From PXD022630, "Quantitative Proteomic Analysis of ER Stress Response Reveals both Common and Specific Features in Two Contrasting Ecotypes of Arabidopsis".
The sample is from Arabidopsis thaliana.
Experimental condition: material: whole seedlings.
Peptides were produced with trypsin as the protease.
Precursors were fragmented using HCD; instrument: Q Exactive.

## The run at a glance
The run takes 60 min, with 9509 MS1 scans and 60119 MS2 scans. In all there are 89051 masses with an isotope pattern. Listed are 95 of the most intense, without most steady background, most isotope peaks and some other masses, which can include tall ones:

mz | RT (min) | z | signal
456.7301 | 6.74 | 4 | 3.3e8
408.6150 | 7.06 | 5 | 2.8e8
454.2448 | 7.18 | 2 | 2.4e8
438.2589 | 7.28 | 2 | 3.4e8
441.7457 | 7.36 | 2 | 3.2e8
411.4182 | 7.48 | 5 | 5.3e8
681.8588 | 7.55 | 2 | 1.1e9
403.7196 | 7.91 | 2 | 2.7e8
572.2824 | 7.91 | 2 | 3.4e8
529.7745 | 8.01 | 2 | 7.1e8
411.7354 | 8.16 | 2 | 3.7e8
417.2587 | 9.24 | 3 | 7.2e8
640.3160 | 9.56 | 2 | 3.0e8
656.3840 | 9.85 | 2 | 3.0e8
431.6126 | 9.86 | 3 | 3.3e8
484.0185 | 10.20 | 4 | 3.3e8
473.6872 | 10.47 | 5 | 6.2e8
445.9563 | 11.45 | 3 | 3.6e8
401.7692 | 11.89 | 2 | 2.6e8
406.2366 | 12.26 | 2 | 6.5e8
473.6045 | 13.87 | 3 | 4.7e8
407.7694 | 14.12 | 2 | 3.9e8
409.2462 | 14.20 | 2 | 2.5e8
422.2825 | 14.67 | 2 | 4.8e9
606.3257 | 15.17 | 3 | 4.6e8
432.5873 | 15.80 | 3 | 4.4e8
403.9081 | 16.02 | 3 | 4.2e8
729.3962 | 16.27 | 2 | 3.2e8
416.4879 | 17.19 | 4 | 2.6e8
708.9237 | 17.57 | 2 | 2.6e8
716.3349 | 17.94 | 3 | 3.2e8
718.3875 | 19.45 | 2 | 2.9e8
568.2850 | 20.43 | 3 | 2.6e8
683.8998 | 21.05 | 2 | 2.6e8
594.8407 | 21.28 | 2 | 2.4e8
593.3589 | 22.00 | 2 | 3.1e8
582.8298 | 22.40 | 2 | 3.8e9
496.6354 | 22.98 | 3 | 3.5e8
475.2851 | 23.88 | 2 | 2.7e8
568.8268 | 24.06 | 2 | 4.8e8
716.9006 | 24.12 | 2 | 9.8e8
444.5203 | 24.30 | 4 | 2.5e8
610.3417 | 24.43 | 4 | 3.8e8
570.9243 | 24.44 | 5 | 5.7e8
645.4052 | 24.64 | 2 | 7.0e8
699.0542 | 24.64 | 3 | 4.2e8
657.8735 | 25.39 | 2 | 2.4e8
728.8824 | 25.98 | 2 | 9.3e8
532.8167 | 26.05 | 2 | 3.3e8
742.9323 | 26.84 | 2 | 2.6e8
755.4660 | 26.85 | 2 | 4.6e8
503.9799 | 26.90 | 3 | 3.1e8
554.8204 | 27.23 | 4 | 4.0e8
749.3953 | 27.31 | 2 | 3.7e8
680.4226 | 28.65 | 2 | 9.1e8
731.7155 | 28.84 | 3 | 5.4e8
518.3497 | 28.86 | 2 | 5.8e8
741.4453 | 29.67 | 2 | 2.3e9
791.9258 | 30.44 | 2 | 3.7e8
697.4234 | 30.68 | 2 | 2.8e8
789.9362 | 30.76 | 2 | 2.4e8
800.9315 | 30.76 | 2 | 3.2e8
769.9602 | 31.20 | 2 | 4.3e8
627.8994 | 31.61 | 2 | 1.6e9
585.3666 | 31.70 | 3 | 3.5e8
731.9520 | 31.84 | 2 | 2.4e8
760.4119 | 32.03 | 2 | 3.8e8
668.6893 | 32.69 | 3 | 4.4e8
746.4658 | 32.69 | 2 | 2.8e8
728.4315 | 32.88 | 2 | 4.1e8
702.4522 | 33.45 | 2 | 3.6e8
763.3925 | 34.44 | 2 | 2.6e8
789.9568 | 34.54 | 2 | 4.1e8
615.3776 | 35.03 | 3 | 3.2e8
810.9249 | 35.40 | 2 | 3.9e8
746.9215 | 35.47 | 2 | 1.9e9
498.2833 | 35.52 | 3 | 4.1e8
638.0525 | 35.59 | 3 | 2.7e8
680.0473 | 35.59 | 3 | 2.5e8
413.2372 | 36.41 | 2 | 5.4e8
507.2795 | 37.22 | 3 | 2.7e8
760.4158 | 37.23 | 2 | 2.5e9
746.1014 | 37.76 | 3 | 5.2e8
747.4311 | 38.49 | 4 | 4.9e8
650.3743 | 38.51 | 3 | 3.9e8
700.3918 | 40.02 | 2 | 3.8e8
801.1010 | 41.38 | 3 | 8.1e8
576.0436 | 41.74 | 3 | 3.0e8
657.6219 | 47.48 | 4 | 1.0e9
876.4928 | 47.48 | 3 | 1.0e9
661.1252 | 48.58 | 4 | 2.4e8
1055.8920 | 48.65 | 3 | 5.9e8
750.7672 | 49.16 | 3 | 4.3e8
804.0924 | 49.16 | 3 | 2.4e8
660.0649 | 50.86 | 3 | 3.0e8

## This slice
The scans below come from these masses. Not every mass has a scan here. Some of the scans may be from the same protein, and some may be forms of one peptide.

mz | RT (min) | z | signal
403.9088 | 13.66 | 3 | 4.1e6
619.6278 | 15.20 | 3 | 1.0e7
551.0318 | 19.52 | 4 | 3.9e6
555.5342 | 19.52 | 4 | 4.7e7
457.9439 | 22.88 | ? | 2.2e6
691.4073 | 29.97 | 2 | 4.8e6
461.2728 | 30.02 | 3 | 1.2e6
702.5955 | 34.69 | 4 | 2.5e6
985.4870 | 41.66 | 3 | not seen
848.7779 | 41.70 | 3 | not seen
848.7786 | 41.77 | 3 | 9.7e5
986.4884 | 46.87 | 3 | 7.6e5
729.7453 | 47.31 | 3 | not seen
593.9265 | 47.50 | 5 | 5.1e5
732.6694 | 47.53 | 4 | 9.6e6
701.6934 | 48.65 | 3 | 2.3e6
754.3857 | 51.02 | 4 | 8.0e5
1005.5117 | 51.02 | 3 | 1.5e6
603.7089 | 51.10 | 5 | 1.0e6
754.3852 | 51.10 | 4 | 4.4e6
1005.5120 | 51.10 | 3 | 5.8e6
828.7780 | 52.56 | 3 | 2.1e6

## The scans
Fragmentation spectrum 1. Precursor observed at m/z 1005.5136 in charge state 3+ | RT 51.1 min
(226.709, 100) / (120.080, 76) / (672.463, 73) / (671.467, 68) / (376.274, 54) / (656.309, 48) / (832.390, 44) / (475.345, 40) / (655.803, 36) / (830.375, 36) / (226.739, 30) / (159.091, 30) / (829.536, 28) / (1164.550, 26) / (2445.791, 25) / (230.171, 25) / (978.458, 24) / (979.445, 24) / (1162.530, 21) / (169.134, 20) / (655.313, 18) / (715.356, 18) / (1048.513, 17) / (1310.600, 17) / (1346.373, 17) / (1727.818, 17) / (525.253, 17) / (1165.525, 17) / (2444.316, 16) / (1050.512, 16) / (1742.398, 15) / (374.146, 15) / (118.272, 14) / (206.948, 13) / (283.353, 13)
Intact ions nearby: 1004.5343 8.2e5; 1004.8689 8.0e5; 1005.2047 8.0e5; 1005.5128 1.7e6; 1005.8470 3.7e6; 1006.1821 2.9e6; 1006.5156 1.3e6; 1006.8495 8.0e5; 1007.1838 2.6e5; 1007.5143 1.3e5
Suggested sequence: (+229.16)-DANNADFANFLQWYSQAGTPVVK(+229.16)
Reliability: fairly high
Ions assigned:
120.08: imm(F)
671.47: y4
376.27: y1
475.35: y2
830.38: b6
159.09: imm(W)
829.54: y6
230.17: tag ion
1162.53: b9
715.36: b5

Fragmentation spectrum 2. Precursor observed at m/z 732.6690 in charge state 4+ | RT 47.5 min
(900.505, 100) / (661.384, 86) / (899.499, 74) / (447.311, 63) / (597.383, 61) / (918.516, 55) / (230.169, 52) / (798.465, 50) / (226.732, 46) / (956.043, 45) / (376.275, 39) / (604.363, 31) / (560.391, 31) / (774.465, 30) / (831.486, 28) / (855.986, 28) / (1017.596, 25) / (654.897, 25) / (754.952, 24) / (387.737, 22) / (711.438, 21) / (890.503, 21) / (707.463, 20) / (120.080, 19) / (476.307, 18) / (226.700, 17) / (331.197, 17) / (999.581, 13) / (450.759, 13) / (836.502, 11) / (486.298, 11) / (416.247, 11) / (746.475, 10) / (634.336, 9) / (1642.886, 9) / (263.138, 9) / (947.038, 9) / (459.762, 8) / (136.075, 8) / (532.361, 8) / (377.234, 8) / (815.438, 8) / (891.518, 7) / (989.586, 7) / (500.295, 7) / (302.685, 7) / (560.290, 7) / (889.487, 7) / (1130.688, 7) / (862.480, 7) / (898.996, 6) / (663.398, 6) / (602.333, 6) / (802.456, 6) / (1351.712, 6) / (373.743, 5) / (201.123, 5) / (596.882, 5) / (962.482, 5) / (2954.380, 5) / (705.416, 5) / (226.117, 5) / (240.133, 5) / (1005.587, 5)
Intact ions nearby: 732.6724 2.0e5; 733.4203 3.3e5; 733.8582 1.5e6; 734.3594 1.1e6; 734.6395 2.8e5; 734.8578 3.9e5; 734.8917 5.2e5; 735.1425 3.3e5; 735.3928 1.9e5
Suggested sequence: (+229.16)-FVQGLGSVLSDSSLDK(+229.16)EFIAK(+229.16)
Reliability: high
Ions assigned:
900.51: b7-H2O
661.38: b4
899.50: y12 2+
447.31: y2
597.38: y6 2+
918.52: b7
230.17: tag ion
798.47: y10 2+
956.04: y13 2+
376.28: y1
604.36: b3
560.39: y3
774.47: b5
831.49: b6
855.99: y11 2+
1017.60: b8
654.90: y7 2+
754.95: y9 2+
711.44: y8 2+
890.50: y12-H2O 2+
707.46: y4
120.08: imm(F)
476.31: b2
999.58: b8-H2O
836.50: y5
746.48: a5
947.04: y13-H2O 2+
377.23: b1
989.59: a8
1130.69: b9
602.33: int DK(+229.16)E
201.12: int LS
1005.59: y14 2+

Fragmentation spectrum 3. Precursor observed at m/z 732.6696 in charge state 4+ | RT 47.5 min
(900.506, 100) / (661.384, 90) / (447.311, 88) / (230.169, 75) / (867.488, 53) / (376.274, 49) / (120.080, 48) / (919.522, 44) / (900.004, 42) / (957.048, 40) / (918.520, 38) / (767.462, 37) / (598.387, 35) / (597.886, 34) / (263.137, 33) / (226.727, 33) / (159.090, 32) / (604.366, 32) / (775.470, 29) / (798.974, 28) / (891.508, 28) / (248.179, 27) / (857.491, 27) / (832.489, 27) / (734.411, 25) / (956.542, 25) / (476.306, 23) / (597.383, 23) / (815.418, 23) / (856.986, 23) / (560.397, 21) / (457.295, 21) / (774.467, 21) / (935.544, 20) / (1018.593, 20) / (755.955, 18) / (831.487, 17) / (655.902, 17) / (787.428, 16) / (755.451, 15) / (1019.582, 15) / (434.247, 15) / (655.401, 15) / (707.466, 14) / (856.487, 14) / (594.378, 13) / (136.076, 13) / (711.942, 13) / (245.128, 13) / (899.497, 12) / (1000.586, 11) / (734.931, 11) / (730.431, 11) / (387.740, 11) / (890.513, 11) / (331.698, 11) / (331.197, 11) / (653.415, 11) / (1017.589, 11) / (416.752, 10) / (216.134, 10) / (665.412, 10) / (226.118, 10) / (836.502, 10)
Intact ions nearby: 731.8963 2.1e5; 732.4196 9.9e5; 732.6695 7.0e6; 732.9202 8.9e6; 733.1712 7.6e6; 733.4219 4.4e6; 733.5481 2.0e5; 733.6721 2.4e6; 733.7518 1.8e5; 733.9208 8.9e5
Same precursor as scan 2 and at about the same time. Shared peaks include that scan's b8, y1, y2, y3, y4, y5, y6 2+ and y12 2+.
Suggested sequence: (+229.16)-FVQGLGSVLSDSSLDK(+229.16)EFIAK(+229.16)
Reliability: high
Ions assigned:
900.51: b7-H2O
661.38: b4
447.31: y2
230.17: tag ion
376.27: y1
120.08: imm(F)
919.52: b7 13C
918.52: b7
598.39: y6 2+ 13C2
597.89: y6 2+ 13C
604.37: b3
476.31: b2
597.38: y6 2+
560.40: y3
774.47: b5
831.49: b6
707.47: y4
899.50: y12 2+
1017.59: b8
836.50: y5

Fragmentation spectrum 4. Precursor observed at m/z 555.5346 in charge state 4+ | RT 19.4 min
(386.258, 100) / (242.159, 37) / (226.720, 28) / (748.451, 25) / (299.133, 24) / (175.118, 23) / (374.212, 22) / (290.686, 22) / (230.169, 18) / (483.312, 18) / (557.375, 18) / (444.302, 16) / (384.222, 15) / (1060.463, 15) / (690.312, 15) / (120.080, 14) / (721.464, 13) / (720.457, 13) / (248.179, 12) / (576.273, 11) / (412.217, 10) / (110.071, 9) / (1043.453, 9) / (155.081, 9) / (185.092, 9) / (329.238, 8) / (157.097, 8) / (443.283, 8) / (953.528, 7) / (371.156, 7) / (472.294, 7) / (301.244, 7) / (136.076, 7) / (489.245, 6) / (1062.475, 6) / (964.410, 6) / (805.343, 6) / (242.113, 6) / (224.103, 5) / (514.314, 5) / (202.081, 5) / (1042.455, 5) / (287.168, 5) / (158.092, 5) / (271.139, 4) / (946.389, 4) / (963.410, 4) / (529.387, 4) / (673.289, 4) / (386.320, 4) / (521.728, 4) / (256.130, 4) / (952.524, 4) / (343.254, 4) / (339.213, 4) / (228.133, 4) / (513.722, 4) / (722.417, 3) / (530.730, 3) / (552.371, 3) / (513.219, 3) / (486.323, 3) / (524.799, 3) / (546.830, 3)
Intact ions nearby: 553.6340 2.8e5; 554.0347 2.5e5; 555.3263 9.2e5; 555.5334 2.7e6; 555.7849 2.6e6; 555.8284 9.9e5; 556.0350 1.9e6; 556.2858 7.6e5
Suggested sequence: (+229.16)-VGPPPAPSGGLPGTDNSDQAR
Reliability: high
Ions assigned:
386.26: b2
748.45: b6
299.13: int PSGG
175.12: y1
374.21: y3
230.17: tag ion
483.31: b3
1060.46: y10
690.31: y6
720.46: a6
576.27: y5
412.22: int PSGGL
1043.45: y10-NH3
155.08: int GP
185.09: int PS
329.24: b1
157.10: int PS-CO
371.16: int PGTD
301.24: a1
489.25: y4
805.34: y7
242.11: int PSG
224.10: int PSG-H2O
202.08: int NS
1042.46: y10-H2O
158.09: y1-NH3
946.39: y9-NH3
963.41: y9
673.29: y6-NH3
521.73: y10-H2O 2+
256.13: int APS
228.13: int GGL
530.73: y10 2+

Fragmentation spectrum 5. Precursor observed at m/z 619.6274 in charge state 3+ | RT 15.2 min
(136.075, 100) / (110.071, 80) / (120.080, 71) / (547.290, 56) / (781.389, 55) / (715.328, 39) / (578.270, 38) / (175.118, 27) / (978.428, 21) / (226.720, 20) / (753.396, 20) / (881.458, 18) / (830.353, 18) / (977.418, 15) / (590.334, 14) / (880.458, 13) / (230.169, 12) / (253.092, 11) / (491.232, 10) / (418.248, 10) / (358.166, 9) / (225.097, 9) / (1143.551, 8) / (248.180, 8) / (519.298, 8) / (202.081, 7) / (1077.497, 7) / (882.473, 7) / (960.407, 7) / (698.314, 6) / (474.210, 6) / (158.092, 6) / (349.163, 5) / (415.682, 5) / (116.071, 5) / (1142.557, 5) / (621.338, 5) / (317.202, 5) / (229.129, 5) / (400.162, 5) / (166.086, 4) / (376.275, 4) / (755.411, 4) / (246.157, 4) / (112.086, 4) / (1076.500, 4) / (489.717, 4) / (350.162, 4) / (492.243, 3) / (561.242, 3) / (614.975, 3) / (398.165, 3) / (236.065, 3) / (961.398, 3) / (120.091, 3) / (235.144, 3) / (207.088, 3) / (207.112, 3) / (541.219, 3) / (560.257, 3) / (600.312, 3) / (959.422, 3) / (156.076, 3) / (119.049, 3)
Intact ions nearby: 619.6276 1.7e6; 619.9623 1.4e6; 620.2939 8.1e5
Suggested sequence: (+229.16)-STEAYVFDHSNMAR
Reliability: high
Ions assigned:
136.08: imm(Y)
110.07: imm(H)
120.08: imm(F)
547.29: b3
781.39: b5
715.33: y6
578.27: y5
175.12: y1
753.40: a5
830.35: y7
977.42: y8
880.46: b6
230.17: tag ion
253.09: int DH
491.23: y4
418.25: b2
358.17: y6 2+
225.10: int HS
519.30: a3
202.08: int SN
960.41: y8-NH3
474.21: y4-NH3
158.09: y1-NH3
349.16: y6-H2O 2+
415.68: y7 2+
1142.56: b8
317.20: b1
229.13: y2-NH3
400.16: int FDH
246.16: y2
112.09: imm(R-NH3)
1076.50: y9
492.24: y4 13C
561.24: y5-NH3
961.40: y8-NH3 13C
207.09: int HS-H2O
560.26: y5-H2O
600.31: b4-H2O
959.42: y8-H2O

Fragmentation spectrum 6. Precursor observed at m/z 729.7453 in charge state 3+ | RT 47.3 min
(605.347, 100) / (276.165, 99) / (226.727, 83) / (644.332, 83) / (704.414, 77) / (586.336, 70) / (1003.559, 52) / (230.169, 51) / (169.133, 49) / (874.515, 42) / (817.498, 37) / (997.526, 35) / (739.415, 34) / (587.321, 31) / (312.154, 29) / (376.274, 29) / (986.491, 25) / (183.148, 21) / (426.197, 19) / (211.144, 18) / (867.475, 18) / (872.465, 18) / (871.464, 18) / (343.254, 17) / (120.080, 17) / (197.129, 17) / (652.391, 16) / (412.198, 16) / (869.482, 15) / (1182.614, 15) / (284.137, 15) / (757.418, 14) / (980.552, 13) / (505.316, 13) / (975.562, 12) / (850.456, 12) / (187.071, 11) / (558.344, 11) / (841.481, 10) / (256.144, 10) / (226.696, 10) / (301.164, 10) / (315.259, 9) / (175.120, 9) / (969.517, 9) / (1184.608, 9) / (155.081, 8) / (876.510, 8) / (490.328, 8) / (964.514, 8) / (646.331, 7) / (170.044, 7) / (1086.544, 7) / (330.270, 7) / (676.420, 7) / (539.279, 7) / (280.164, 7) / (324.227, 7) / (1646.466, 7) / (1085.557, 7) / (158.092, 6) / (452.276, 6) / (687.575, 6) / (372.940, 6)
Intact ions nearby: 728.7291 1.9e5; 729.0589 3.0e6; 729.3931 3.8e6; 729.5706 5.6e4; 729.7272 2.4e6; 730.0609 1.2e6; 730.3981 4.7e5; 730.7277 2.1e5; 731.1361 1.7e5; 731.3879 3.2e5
Suggested sequence: (+42.01)-GEK(+229.16)PWQPLLQSFEK(+229.16)
Reliability: fairly high
Ions assigned:
586.34: b3
230.17: tag ion
997.53: b6
739.42: y4
376.27: y1
867.48: y5
120.08: imm(F)
652.39: y3
412.20: int PWQ
980.55: y6
505.32: y2
850.46: y5-NH3
558.34: a3
539.28: b7-NH3 2+
324.23: int PLL

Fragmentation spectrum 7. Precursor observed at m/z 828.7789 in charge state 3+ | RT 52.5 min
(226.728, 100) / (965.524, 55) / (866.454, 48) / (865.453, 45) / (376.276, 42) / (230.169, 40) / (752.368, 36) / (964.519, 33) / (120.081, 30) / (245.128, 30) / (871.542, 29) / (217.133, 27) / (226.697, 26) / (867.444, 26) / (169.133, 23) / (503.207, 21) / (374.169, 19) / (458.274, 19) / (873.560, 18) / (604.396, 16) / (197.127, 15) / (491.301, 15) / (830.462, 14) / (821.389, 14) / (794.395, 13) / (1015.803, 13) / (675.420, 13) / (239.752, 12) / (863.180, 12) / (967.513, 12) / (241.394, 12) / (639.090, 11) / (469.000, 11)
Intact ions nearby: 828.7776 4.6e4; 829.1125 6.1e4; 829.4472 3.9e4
Suggested sequence: (+229.16)-YETELVPFEEFPVALDK(+229.16)
Reliability: high
Ions assigned:
866.45: b5 13C
865.45: b5
376.28: y1
230.17: tag ion
752.37: b4
964.52: b6
120.08: imm(F)
871.54: y6
867.44: b5 13C2
503.21: int PFEE
374.17: int PFE
604.40: y3
491.30: y2
675.42: y4

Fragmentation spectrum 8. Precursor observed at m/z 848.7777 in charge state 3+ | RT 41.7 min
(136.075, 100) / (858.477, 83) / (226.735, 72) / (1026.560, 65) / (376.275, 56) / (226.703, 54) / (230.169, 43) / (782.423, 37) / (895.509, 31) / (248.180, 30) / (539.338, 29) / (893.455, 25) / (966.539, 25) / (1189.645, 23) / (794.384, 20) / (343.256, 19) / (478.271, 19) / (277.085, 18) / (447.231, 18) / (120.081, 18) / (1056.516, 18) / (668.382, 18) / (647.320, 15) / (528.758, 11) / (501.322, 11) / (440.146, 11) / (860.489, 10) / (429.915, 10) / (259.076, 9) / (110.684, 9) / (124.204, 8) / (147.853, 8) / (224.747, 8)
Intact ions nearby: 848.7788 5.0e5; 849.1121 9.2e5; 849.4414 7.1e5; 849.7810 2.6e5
Suggested sequence: (+229.16)-LASLEDPAYM(+15.99)ELALNEYK(+229.16)
Reliability: high
Ions assigned:
136.08: imm(Y)
858.48: b6
1026.56: b8
376.28: y1
230.17: tag ion
782.42: y4
895.51: y5
539.34: y2
966.54: y6
1189.65: b9
343.26: b1
277.09: int M(+15.99)E
668.38: y3
501.32: b3
440.15: int YM(+15.99)E
259.08: int M(+15.99)E-H2O

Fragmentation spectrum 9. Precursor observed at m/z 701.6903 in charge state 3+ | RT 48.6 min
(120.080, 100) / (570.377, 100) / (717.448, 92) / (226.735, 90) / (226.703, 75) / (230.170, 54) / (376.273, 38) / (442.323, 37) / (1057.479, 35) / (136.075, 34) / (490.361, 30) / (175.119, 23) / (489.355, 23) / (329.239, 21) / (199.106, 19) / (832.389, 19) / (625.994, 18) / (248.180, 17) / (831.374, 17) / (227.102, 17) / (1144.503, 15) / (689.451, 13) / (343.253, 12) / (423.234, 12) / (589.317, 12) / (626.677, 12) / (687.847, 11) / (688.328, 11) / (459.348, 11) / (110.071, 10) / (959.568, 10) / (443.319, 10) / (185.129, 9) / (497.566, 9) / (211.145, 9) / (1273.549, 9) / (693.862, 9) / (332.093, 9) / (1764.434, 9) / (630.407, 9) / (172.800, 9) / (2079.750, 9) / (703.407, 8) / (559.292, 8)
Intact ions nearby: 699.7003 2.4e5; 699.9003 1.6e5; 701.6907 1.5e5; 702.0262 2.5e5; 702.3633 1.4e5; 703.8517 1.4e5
Suggested sequence: (+229.16)-VIQFLESPEYNMFTR
Reliability: fairly high
Ions assigned:
120.08: imm(F)
570.38: b3
717.45: b4
230.17: tag ion
442.32: b2
1057.48: y8
136.08: imm(Y)
175.12: y1
329.24: b1
199.11: int PE-CO
831.37: y6
227.10: int PE
1144.50: y9
689.45: a4
423.23: y3
959.57: b6
1273.55: y10

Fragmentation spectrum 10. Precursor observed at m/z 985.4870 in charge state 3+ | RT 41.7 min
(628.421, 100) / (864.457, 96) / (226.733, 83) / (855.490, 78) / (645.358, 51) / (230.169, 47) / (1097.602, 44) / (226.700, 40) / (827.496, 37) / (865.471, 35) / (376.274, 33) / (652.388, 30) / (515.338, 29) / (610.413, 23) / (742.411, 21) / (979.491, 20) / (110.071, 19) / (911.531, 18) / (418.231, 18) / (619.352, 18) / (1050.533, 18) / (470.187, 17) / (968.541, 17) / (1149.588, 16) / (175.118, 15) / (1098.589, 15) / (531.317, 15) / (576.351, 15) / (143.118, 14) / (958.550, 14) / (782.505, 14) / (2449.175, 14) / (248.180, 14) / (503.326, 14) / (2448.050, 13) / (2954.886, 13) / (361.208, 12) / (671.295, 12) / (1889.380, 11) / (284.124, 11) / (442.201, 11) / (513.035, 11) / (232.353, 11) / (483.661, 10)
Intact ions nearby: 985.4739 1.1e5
Suggested sequence: (+229.16)-AITLPGEGEIMDM(+15.99)MAVADPDAVHAVR
Reliability: very low
Competing matches: (+229.16)-AITLPGEGEIMDMM(+15.99)AVADPDAVHAVR, very low; (+229.16)-AITLPGEGEIM(+15.99)DMMAVADPDAVHAVR, very low
Ions assigned, assuming the first:
628.42: b4
864.46: y8
230.17: tag ion
1097.60: b9
865.47: y8 13C
652.39: y6
515.34: b3
610.41: b4-H2O
979.49: y9
110.07: imm(H)
911.53: b7
1050.53: y10
470.19: int PGEGE
1149.59: y11
175.12: y1
1098.59: b9 13C
782.51: b6
284.12: int PGE

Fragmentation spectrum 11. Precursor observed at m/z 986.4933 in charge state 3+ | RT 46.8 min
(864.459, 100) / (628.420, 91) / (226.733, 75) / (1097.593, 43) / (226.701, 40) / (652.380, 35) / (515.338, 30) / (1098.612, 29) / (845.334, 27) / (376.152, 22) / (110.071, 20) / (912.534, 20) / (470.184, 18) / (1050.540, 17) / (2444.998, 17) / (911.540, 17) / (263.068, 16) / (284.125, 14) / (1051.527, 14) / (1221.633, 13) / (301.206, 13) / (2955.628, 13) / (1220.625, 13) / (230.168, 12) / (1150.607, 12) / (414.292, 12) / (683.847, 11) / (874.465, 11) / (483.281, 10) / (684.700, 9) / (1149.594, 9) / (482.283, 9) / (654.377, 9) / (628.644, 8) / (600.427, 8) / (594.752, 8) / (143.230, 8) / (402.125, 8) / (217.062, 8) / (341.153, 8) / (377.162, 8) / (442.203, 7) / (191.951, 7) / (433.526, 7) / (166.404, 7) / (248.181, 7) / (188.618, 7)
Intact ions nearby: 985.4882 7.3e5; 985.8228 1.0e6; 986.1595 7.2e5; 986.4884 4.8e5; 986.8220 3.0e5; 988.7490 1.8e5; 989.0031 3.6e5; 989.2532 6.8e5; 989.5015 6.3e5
Suggested sequence: (+229.16)-AITLPGEGEIMDM(+15.99)MAVADPDAVHAVR at M+3
Reliability: very low
Competing matches: (+229.16)-AITLPGEGEIM(+15.99)DMMAVADPDAVHAVR at M+3, very low; (+229.16)-AITLPGEGEIMDMM(+15.99)AVADPDAVHAVR at M+3, very low
Ions assigned, assuming the first:
864.46: y8
628.42: b4
1097.59: b9
652.38: y6
515.34: b3
1098.61: b9 13C
110.07: imm(H)
912.53: b7 13C
470.18: int PGEGE
1050.54: y10
911.54: b7
263.07: int DM(+15.99)
284.13: int PGE
1051.53: y10 13C
1221.63: y12 13C
301.21: b1
1220.63: y12
230.17: tag ion
1150.61: y11 13C
414.29: b2
1149.59: y11
482.28: y4
600.43: a4

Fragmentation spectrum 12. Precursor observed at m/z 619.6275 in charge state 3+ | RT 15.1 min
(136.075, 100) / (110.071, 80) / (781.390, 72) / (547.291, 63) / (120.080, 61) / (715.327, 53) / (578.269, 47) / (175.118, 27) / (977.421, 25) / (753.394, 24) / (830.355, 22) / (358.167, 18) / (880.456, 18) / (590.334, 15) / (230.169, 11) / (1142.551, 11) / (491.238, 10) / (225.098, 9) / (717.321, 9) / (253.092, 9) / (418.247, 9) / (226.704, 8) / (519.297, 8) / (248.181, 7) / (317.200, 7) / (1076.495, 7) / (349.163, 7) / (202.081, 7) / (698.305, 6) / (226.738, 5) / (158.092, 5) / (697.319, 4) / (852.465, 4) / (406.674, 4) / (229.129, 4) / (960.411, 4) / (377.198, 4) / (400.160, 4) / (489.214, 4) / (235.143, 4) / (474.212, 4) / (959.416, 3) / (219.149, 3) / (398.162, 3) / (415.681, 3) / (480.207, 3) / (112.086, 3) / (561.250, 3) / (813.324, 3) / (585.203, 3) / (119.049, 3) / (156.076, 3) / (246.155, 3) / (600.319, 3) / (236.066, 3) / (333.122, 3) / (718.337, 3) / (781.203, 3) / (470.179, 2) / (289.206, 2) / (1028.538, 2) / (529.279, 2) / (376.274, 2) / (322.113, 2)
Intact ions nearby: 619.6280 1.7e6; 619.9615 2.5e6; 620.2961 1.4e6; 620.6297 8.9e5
Same precursor as scan 5 and at about the same time. Shared peaks include scan 5's y4, y5, y6, y6 2+, y7, y7 2+, y8 and y9.
Suggested sequence: (+229.16)-STEAYVFDHSNMAR
Reliability: high
Ions assigned:
136.08: imm(Y)
110.07: imm(H)
781.39: b5
547.29: b3
120.08: imm(F)
715.33: y6
578.27: y5
175.12: y1
977.42: y8
753.39: a5
830.36: y7
358.17: y6 2+
880.46: b6
230.17: tag ion
1142.55: b8
491.24: y4
225.10: int HS
253.09: int DH
418.25: b2
519.30: a3
317.20: b1
1076.50: y9
349.16: y6-H2O 2+
202.08: int SN
698.31: y6-NH3
158.09: y1-NH3
697.32: y6-H2O
852.47: a6
406.67: y7-H2O 2+
229.13: y2-NH3
960.41: y8-H2O 13C
377.20: y3
400.16: int FDH
489.21: y8 2+
474.21: y4-NH3
959.42: y8-H2O
415.68: y7 2+
480.21: y8-H2O 2+
112.09: imm(R-NH3)
813.32: y7-NH3
246.16: y2
600.32: b4-H2O
333.12: int SNM
470.18: int HSNM
289.21: a1
529.28: b3-H2O

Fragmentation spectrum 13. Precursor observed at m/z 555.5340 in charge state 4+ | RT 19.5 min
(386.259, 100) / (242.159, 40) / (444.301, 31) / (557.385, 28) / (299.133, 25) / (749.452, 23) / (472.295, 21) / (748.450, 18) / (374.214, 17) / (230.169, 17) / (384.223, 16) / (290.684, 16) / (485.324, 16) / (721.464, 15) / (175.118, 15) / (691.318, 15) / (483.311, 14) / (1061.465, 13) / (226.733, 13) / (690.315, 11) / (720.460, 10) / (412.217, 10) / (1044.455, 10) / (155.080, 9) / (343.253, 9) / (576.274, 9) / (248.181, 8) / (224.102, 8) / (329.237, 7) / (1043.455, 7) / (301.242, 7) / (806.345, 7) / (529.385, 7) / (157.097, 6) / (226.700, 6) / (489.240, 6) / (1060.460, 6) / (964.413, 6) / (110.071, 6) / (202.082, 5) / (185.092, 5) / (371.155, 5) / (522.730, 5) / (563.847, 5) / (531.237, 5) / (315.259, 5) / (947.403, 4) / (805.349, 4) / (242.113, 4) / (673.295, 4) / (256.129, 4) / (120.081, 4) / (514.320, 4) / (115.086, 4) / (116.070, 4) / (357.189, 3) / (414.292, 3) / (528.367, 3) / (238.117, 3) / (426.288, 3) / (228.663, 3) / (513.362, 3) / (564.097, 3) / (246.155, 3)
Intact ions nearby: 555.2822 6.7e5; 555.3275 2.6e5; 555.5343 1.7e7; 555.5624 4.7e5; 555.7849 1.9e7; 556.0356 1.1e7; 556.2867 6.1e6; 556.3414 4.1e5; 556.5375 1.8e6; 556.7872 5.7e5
The same precursor as scan 4 and at about the same time. Shared peaks include scan 4's b3, b6, y1, y3, y4, y5, y6 and y10.
Suggested sequence: (+229.16)-VGPPPAPSGGLPGTDNSDQAR
Reliability: high
Ions assigned:
386.26: b2
299.13: int PSGG
748.45: b6
374.21: y3
230.17: tag ion
175.12: y1
483.31: b3
690.32: y6
720.46: a6
412.22: int PSGGL
576.27: y5
224.10: int PSG-H2O
329.24: b1
301.24: a1
489.24: y4
1060.46: y10
202.08: int SGG
371.16: int PGTD
242.11: int PSG
256.13: int APS
357.19: y3-NH3
238.12: int APS-H2O
246.16: y2

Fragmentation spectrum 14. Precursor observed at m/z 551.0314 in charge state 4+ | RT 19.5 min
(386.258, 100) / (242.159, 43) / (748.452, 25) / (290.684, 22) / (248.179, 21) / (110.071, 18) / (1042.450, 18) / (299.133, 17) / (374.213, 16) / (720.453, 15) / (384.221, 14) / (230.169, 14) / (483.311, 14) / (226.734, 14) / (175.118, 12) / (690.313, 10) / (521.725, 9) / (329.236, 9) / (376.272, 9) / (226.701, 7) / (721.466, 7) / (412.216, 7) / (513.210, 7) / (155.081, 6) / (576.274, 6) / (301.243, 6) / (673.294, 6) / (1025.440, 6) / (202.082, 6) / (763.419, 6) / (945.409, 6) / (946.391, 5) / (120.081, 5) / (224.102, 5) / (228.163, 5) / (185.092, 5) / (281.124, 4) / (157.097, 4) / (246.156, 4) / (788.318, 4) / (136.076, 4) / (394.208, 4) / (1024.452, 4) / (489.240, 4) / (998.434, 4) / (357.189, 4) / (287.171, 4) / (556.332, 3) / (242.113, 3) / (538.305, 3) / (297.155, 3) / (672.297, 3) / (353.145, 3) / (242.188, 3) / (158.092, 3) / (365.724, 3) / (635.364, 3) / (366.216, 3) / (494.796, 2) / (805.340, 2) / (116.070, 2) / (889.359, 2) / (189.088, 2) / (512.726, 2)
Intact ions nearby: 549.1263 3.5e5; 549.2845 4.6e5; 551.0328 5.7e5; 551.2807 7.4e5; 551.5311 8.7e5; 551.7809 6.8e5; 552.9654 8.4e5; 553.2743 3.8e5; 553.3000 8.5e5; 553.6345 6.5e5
Relative to scan 13, the neutral mass is about 18.01 Da lighter. Shared peaks include that scan's b3, b6, y1, y2, y3, y4, y5 and y6. Moved by the same mass: scan 13's y10 to 1042.45.
Suggested sequence: (+229.16)-VGPPPAPSGGLPGT(-18.01)DNSDQAR
Reliability: fairly high
Ions assigned:
386.26: b2
748.45: b6
1042.45: y10
299.13: int PSGG
374.21: y3
720.45: a6
230.17: tag ion
483.31: b3
175.12: y1
690.31: y6
521.73: y10 2+
329.24: b1
721.47: a6 13C
412.22: int PSGGL
513.21: y10-NH3 2+
155.08: int GP
576.27: y5
301.24: a1
673.29: y6-NH3
202.08: int NS
224.10: int PSG-H2O
185.09: int PS
157.10: int PS-CO
246.16: y2
788.32: y7-NH3
489.24: y4
357.19: y3-NH3
242.11: int PSG
672.30: y6-H2O
353.15: int PGT(-18.01)D
158.09: y1-NH3
805.34: y7
512.73: y10-H2O 2+

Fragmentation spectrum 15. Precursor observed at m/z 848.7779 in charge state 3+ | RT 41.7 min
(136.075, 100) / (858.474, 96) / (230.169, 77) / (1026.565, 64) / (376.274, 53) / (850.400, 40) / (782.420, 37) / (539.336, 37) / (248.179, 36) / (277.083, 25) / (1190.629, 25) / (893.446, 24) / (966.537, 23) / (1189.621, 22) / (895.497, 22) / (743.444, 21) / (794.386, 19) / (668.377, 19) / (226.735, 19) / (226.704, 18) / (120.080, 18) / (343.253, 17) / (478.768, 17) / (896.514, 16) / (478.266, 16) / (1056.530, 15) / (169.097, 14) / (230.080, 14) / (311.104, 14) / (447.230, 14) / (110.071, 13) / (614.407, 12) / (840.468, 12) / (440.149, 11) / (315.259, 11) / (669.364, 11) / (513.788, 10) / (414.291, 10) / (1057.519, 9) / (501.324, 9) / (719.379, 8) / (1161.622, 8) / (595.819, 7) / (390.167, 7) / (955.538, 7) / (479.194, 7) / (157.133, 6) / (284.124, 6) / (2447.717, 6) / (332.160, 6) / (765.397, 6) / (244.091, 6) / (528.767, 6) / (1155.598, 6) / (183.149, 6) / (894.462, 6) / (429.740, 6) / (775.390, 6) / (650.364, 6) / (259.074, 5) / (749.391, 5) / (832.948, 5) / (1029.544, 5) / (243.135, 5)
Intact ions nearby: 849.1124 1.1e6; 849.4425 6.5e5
The same precursor as scan 8 and at about the same time. The peaks in common include scan 8's b8, b9, y1, y2, y3, y4, y5 and y6.
Suggested sequence: (+229.16)-LASLEDPAYM(+15.99)ELALNEYK(+229.16)
Reliability: high
Ions assigned:
136.08: imm(Y)
858.47: b6
230.17: tag ion
1026.57: b8
376.27: y1
782.42: y4
539.34: y2
277.08: int M(+15.99)E
1190.63: b9 13C
966.54: y6
1189.62: b9
895.50: y5
743.44: b5
668.38: y3
343.25: b1
896.51: y5 13C
169.10: int PA
311.10: int YM(+15.99)
614.41: b4
840.47: b6-H2O
440.15: int YM(+15.99)E
315.26: a1
414.29: b2
1057.52: y16-NH3 2+
501.32: b3
1161.62: a9
595.82: y8-H2O 2+
390.17: int M(+15.99)EL
955.54: b7
479.19: int PAYM(+15.99)
284.12: int DPA
332.16: int PAY
765.40: y4-NH3
244.09: int NE
650.36: y3-H2O
259.07: int M(+15.99)E-H2O
243.14: int LE

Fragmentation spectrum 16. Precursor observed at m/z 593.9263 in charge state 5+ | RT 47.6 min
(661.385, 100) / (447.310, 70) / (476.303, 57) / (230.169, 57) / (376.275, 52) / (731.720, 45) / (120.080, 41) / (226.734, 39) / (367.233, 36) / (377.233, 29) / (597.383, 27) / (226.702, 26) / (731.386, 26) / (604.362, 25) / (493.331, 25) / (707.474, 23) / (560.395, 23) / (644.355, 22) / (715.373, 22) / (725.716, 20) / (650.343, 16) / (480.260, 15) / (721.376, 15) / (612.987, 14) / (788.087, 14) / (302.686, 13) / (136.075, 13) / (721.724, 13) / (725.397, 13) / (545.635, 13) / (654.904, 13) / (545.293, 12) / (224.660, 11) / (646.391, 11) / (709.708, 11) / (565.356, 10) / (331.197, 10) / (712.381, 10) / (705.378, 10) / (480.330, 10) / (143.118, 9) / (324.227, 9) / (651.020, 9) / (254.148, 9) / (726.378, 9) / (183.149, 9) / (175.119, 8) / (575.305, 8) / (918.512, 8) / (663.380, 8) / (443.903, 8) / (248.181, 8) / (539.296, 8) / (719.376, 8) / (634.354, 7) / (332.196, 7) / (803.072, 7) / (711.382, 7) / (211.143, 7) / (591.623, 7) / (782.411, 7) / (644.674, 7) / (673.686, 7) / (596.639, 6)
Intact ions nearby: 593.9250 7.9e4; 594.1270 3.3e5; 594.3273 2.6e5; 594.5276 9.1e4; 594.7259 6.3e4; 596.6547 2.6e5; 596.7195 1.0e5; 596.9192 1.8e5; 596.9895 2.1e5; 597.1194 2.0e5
Compared with scan 3, this peptide measures about 37.95 Da heavier. The peaks in common include scan 3's b3, b4, b7, y1, y2, y3, y4 and y6 2+.
Suggested sequence: (+229.16)-FVQGLGSVLSDSSLDK(+229.16)EFIAK(+229.16) plus a calcium ion in place of two protons (+37.947 Da), site not determined
Reliability: fairly high
Ions assigned:
661.39: b4
447.31: y2
476.30: b2
230.17: tag ion
376.28: y1
731.72: y16 3+ 13C
120.08: imm(F)
377.23: b1
597.38: y6 2+
731.39: y16 3+
604.36: b3
707.47: y4
560.40: y3
644.36: b4-NH3
650.34: y13 3+
788.09: y18 3+
654.90: y7 2+
646.39: y7-NH3 2+
712.38: y15 3+
918.51: b7
332.20: int FIA

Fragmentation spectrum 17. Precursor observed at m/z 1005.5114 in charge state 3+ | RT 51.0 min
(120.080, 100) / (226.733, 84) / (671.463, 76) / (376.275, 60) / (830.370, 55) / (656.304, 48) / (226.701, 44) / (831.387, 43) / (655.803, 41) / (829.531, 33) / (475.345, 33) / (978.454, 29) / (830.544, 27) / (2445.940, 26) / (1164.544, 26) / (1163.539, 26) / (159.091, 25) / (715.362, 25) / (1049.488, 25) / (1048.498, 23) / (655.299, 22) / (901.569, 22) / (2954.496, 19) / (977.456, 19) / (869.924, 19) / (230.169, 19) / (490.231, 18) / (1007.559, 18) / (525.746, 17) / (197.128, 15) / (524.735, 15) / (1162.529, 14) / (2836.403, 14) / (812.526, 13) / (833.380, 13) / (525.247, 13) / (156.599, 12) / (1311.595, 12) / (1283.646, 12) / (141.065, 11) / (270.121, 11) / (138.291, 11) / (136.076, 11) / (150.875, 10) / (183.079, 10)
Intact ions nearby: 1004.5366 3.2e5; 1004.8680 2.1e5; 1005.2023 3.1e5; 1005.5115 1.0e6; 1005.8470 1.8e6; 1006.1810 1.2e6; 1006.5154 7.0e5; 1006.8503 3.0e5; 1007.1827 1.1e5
The same precursor as scan 1 and at about the same time. Recurring here: scan 1's b5, b6, b9, y1, y2, y4 and y6.
Suggested sequence: (+229.16)-DANNADFANFLQWYSQAGTPVVK(+229.16)
Reliability: fairly high
Ions assigned:
120.08: imm(F)
671.46: y4
376.28: y1
830.37: b6
831.39: b6 13C
829.53: y6
475.35: y2
830.54: y6 13C
159.09: imm(W)
715.36: b5
1049.49: b8 13C
1048.50: b8
977.46: b7
230.17: tag ion
1162.53: b9
812.53: y6-NH3
136.08: imm(Y)

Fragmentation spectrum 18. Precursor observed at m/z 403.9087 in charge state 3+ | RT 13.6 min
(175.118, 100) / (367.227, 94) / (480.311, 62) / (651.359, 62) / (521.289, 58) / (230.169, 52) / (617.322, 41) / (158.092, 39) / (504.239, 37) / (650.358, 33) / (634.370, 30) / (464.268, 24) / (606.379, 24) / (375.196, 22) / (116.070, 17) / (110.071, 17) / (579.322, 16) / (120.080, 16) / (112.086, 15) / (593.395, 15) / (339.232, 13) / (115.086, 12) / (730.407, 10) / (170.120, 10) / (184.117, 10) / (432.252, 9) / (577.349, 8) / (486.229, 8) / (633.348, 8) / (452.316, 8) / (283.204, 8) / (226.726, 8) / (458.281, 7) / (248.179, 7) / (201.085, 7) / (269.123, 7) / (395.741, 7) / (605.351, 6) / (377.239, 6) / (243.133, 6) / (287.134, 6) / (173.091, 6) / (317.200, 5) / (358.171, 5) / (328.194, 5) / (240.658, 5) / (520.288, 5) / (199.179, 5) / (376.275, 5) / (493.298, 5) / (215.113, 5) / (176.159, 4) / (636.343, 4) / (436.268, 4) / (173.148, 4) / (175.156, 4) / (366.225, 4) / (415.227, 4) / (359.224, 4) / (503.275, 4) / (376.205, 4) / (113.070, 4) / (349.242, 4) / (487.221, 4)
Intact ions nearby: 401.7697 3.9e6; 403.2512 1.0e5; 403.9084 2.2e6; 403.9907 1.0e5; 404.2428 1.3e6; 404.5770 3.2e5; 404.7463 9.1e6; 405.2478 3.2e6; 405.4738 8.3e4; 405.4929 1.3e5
Suggested sequence: (+229.16)-HLLLEAER
Reliability: high
Ions assigned:
175.12: y1
367.23: b1
480.31: b2
230.17: tag ion
617.32: y5
158.09: y1-NH3
504.24: y4
375.20: y3
110.07: imm(H)
112.09: imm(R-NH3)
593.40: b3
339.23: a1
730.41: y6
184.12: b1 2+
486.23: y4-H2O
452.32: a2
201.09: int EA
605.35: precursor 2+
243.13: int LE
287.13: y2-NH3
173.09: int EA-CO
358.17: y3-NH3
240.66: b2 2+
376.21: y3 13C

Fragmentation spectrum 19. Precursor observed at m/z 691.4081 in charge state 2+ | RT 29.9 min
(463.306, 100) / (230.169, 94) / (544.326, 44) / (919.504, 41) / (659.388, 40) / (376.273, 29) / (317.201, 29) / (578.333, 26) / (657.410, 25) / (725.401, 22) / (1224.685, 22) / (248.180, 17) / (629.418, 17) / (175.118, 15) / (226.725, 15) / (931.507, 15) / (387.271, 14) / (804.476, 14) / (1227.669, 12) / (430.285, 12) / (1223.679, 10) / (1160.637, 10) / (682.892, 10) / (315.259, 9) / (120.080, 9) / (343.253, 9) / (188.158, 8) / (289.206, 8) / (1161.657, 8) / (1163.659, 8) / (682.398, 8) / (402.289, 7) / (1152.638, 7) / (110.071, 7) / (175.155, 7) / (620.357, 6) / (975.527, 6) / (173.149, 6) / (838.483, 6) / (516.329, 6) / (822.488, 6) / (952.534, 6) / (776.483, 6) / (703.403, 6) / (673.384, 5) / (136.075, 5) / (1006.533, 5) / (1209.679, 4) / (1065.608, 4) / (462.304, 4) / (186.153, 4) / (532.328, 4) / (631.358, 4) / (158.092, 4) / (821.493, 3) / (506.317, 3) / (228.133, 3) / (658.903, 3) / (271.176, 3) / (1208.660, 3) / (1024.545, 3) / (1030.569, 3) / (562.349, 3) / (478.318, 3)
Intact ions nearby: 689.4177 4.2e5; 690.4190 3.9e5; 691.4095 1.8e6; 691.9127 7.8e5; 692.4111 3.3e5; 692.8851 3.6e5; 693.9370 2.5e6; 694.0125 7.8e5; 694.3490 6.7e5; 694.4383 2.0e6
Suggested sequence: (+229.16)-SLNIFN(+0.98)SK(+229.16)
Reliability: high
Ions assigned:
463.31: y2
230.17: tag ion
544.33: b3
919.50: b6
376.27: y1
317.20: b1
578.33: y3
657.41: b4
725.40: y4
629.42: a4
804.48: b5
430.29: b2
682.89: precursor-NH3 2+
120.08: imm(F)
289.21: a1
682.40: precursor-H2O 2+
402.29: a2
838.48: y5
516.33: a3
952.53: y6
776.48: a5
1006.53: b7
1065.61: y7
228.13: int LN

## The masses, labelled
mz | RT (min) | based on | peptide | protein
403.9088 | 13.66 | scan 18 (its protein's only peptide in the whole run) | (+229.16)-HLLLEAER | PEL1 (or a close relative) (rests on one peptide)
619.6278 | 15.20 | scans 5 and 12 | (+229.16)-STEAYVFDHSNMAR | MPA1
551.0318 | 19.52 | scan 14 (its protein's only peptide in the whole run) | (+229.16)-VGPPPAPSGGLPGT(-18.01)DNSDQAR | 16 kDa subunit of oxygen evolving system of photosystem II (A0A178UY46) (rests on one peptide)
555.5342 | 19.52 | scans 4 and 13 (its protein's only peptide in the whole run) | (+229.16)-VGPPPAPSGGLPGTDNSDQAR | 16 kDa subunit of oxygen evolving system of photosystem II (A0A178UY46) (rests on one peptide)
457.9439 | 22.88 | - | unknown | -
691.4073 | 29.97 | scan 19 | (+229.16)-SLNIFN(+0.98)SK(+229.16) | MPA1
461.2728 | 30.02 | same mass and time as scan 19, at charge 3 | (+229.16)-SLNIFN(+0.98)SK(+229.16) | MPA1
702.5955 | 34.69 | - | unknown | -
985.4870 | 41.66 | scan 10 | (+229.16)-AITLPGEGEIMDM(+15.99)MAVADPDAVHAVR (site uncertain) | MPA1
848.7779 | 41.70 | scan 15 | (+229.16)-LASLEDPAYM(+15.99)ELALNEYK(+229.16) | MPA1
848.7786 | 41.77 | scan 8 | (+229.16)-LASLEDPAYM(+15.99)ELALNEYK(+229.16) | MPA1
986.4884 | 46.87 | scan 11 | (+229.16)-AITLPGEGEIMDM(+15.99)MAVADPDAVHAVR at M+3 (site uncertain) | MPA1
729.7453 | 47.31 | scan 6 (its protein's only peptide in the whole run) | (+42.01)-GEK(+229.16)PWQPLLQSFEK(+229.16) | ERV1 (rests on one peptide)
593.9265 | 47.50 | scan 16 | (+229.16)-FVQGLGSVLSDSSLDK(+229.16)EFIAK(+229.16) and a calcium ion in place of two protons (+37.947 Da), position not fixed by the fragments | MPA1
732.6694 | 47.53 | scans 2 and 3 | (+229.16)-FVQGLGSVLSDSSLDK(+229.16)EFIAK(+229.16) | MPA1
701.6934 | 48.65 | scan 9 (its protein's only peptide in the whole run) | (+229.16)-VIQFLESPEYNMFTR | GET3B (rests on one peptide)
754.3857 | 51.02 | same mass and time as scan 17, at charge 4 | (+229.16)-DANNADFANFLQWYSQAGTPVVK(+229.16) | MPA1
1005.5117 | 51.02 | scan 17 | (+229.16)-DANNADFANFLQWYSQAGTPVVK(+229.16) | MPA1
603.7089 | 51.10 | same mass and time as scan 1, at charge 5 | (+229.16)-DANNADFANFLQWYSQAGTPVVK(+229.16) | MPA1
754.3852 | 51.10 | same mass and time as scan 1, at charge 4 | (+229.16)-DANNADFANFLQWYSQAGTPVVK(+229.16) | MPA1
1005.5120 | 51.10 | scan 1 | (+229.16)-DANNADFANFLQWYSQAGTPVVK(+229.16) | MPA1
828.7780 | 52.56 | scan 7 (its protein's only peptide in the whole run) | (+229.16)-YETELVPFEEFPVALDK(+229.16) | At3g45770 (rests on one peptide)

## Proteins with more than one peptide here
- Scans 1, 2, 3, 5, 8, 10, 11, 12, 15, 16, 17 and 19: 6 peptides of Puromycin-sensitive aminopeptidase (MPA1, Q8H0S9). These scans cover residues 271-278, 431-453, 607-653, 677-690 and 701-718 of its 883 residues.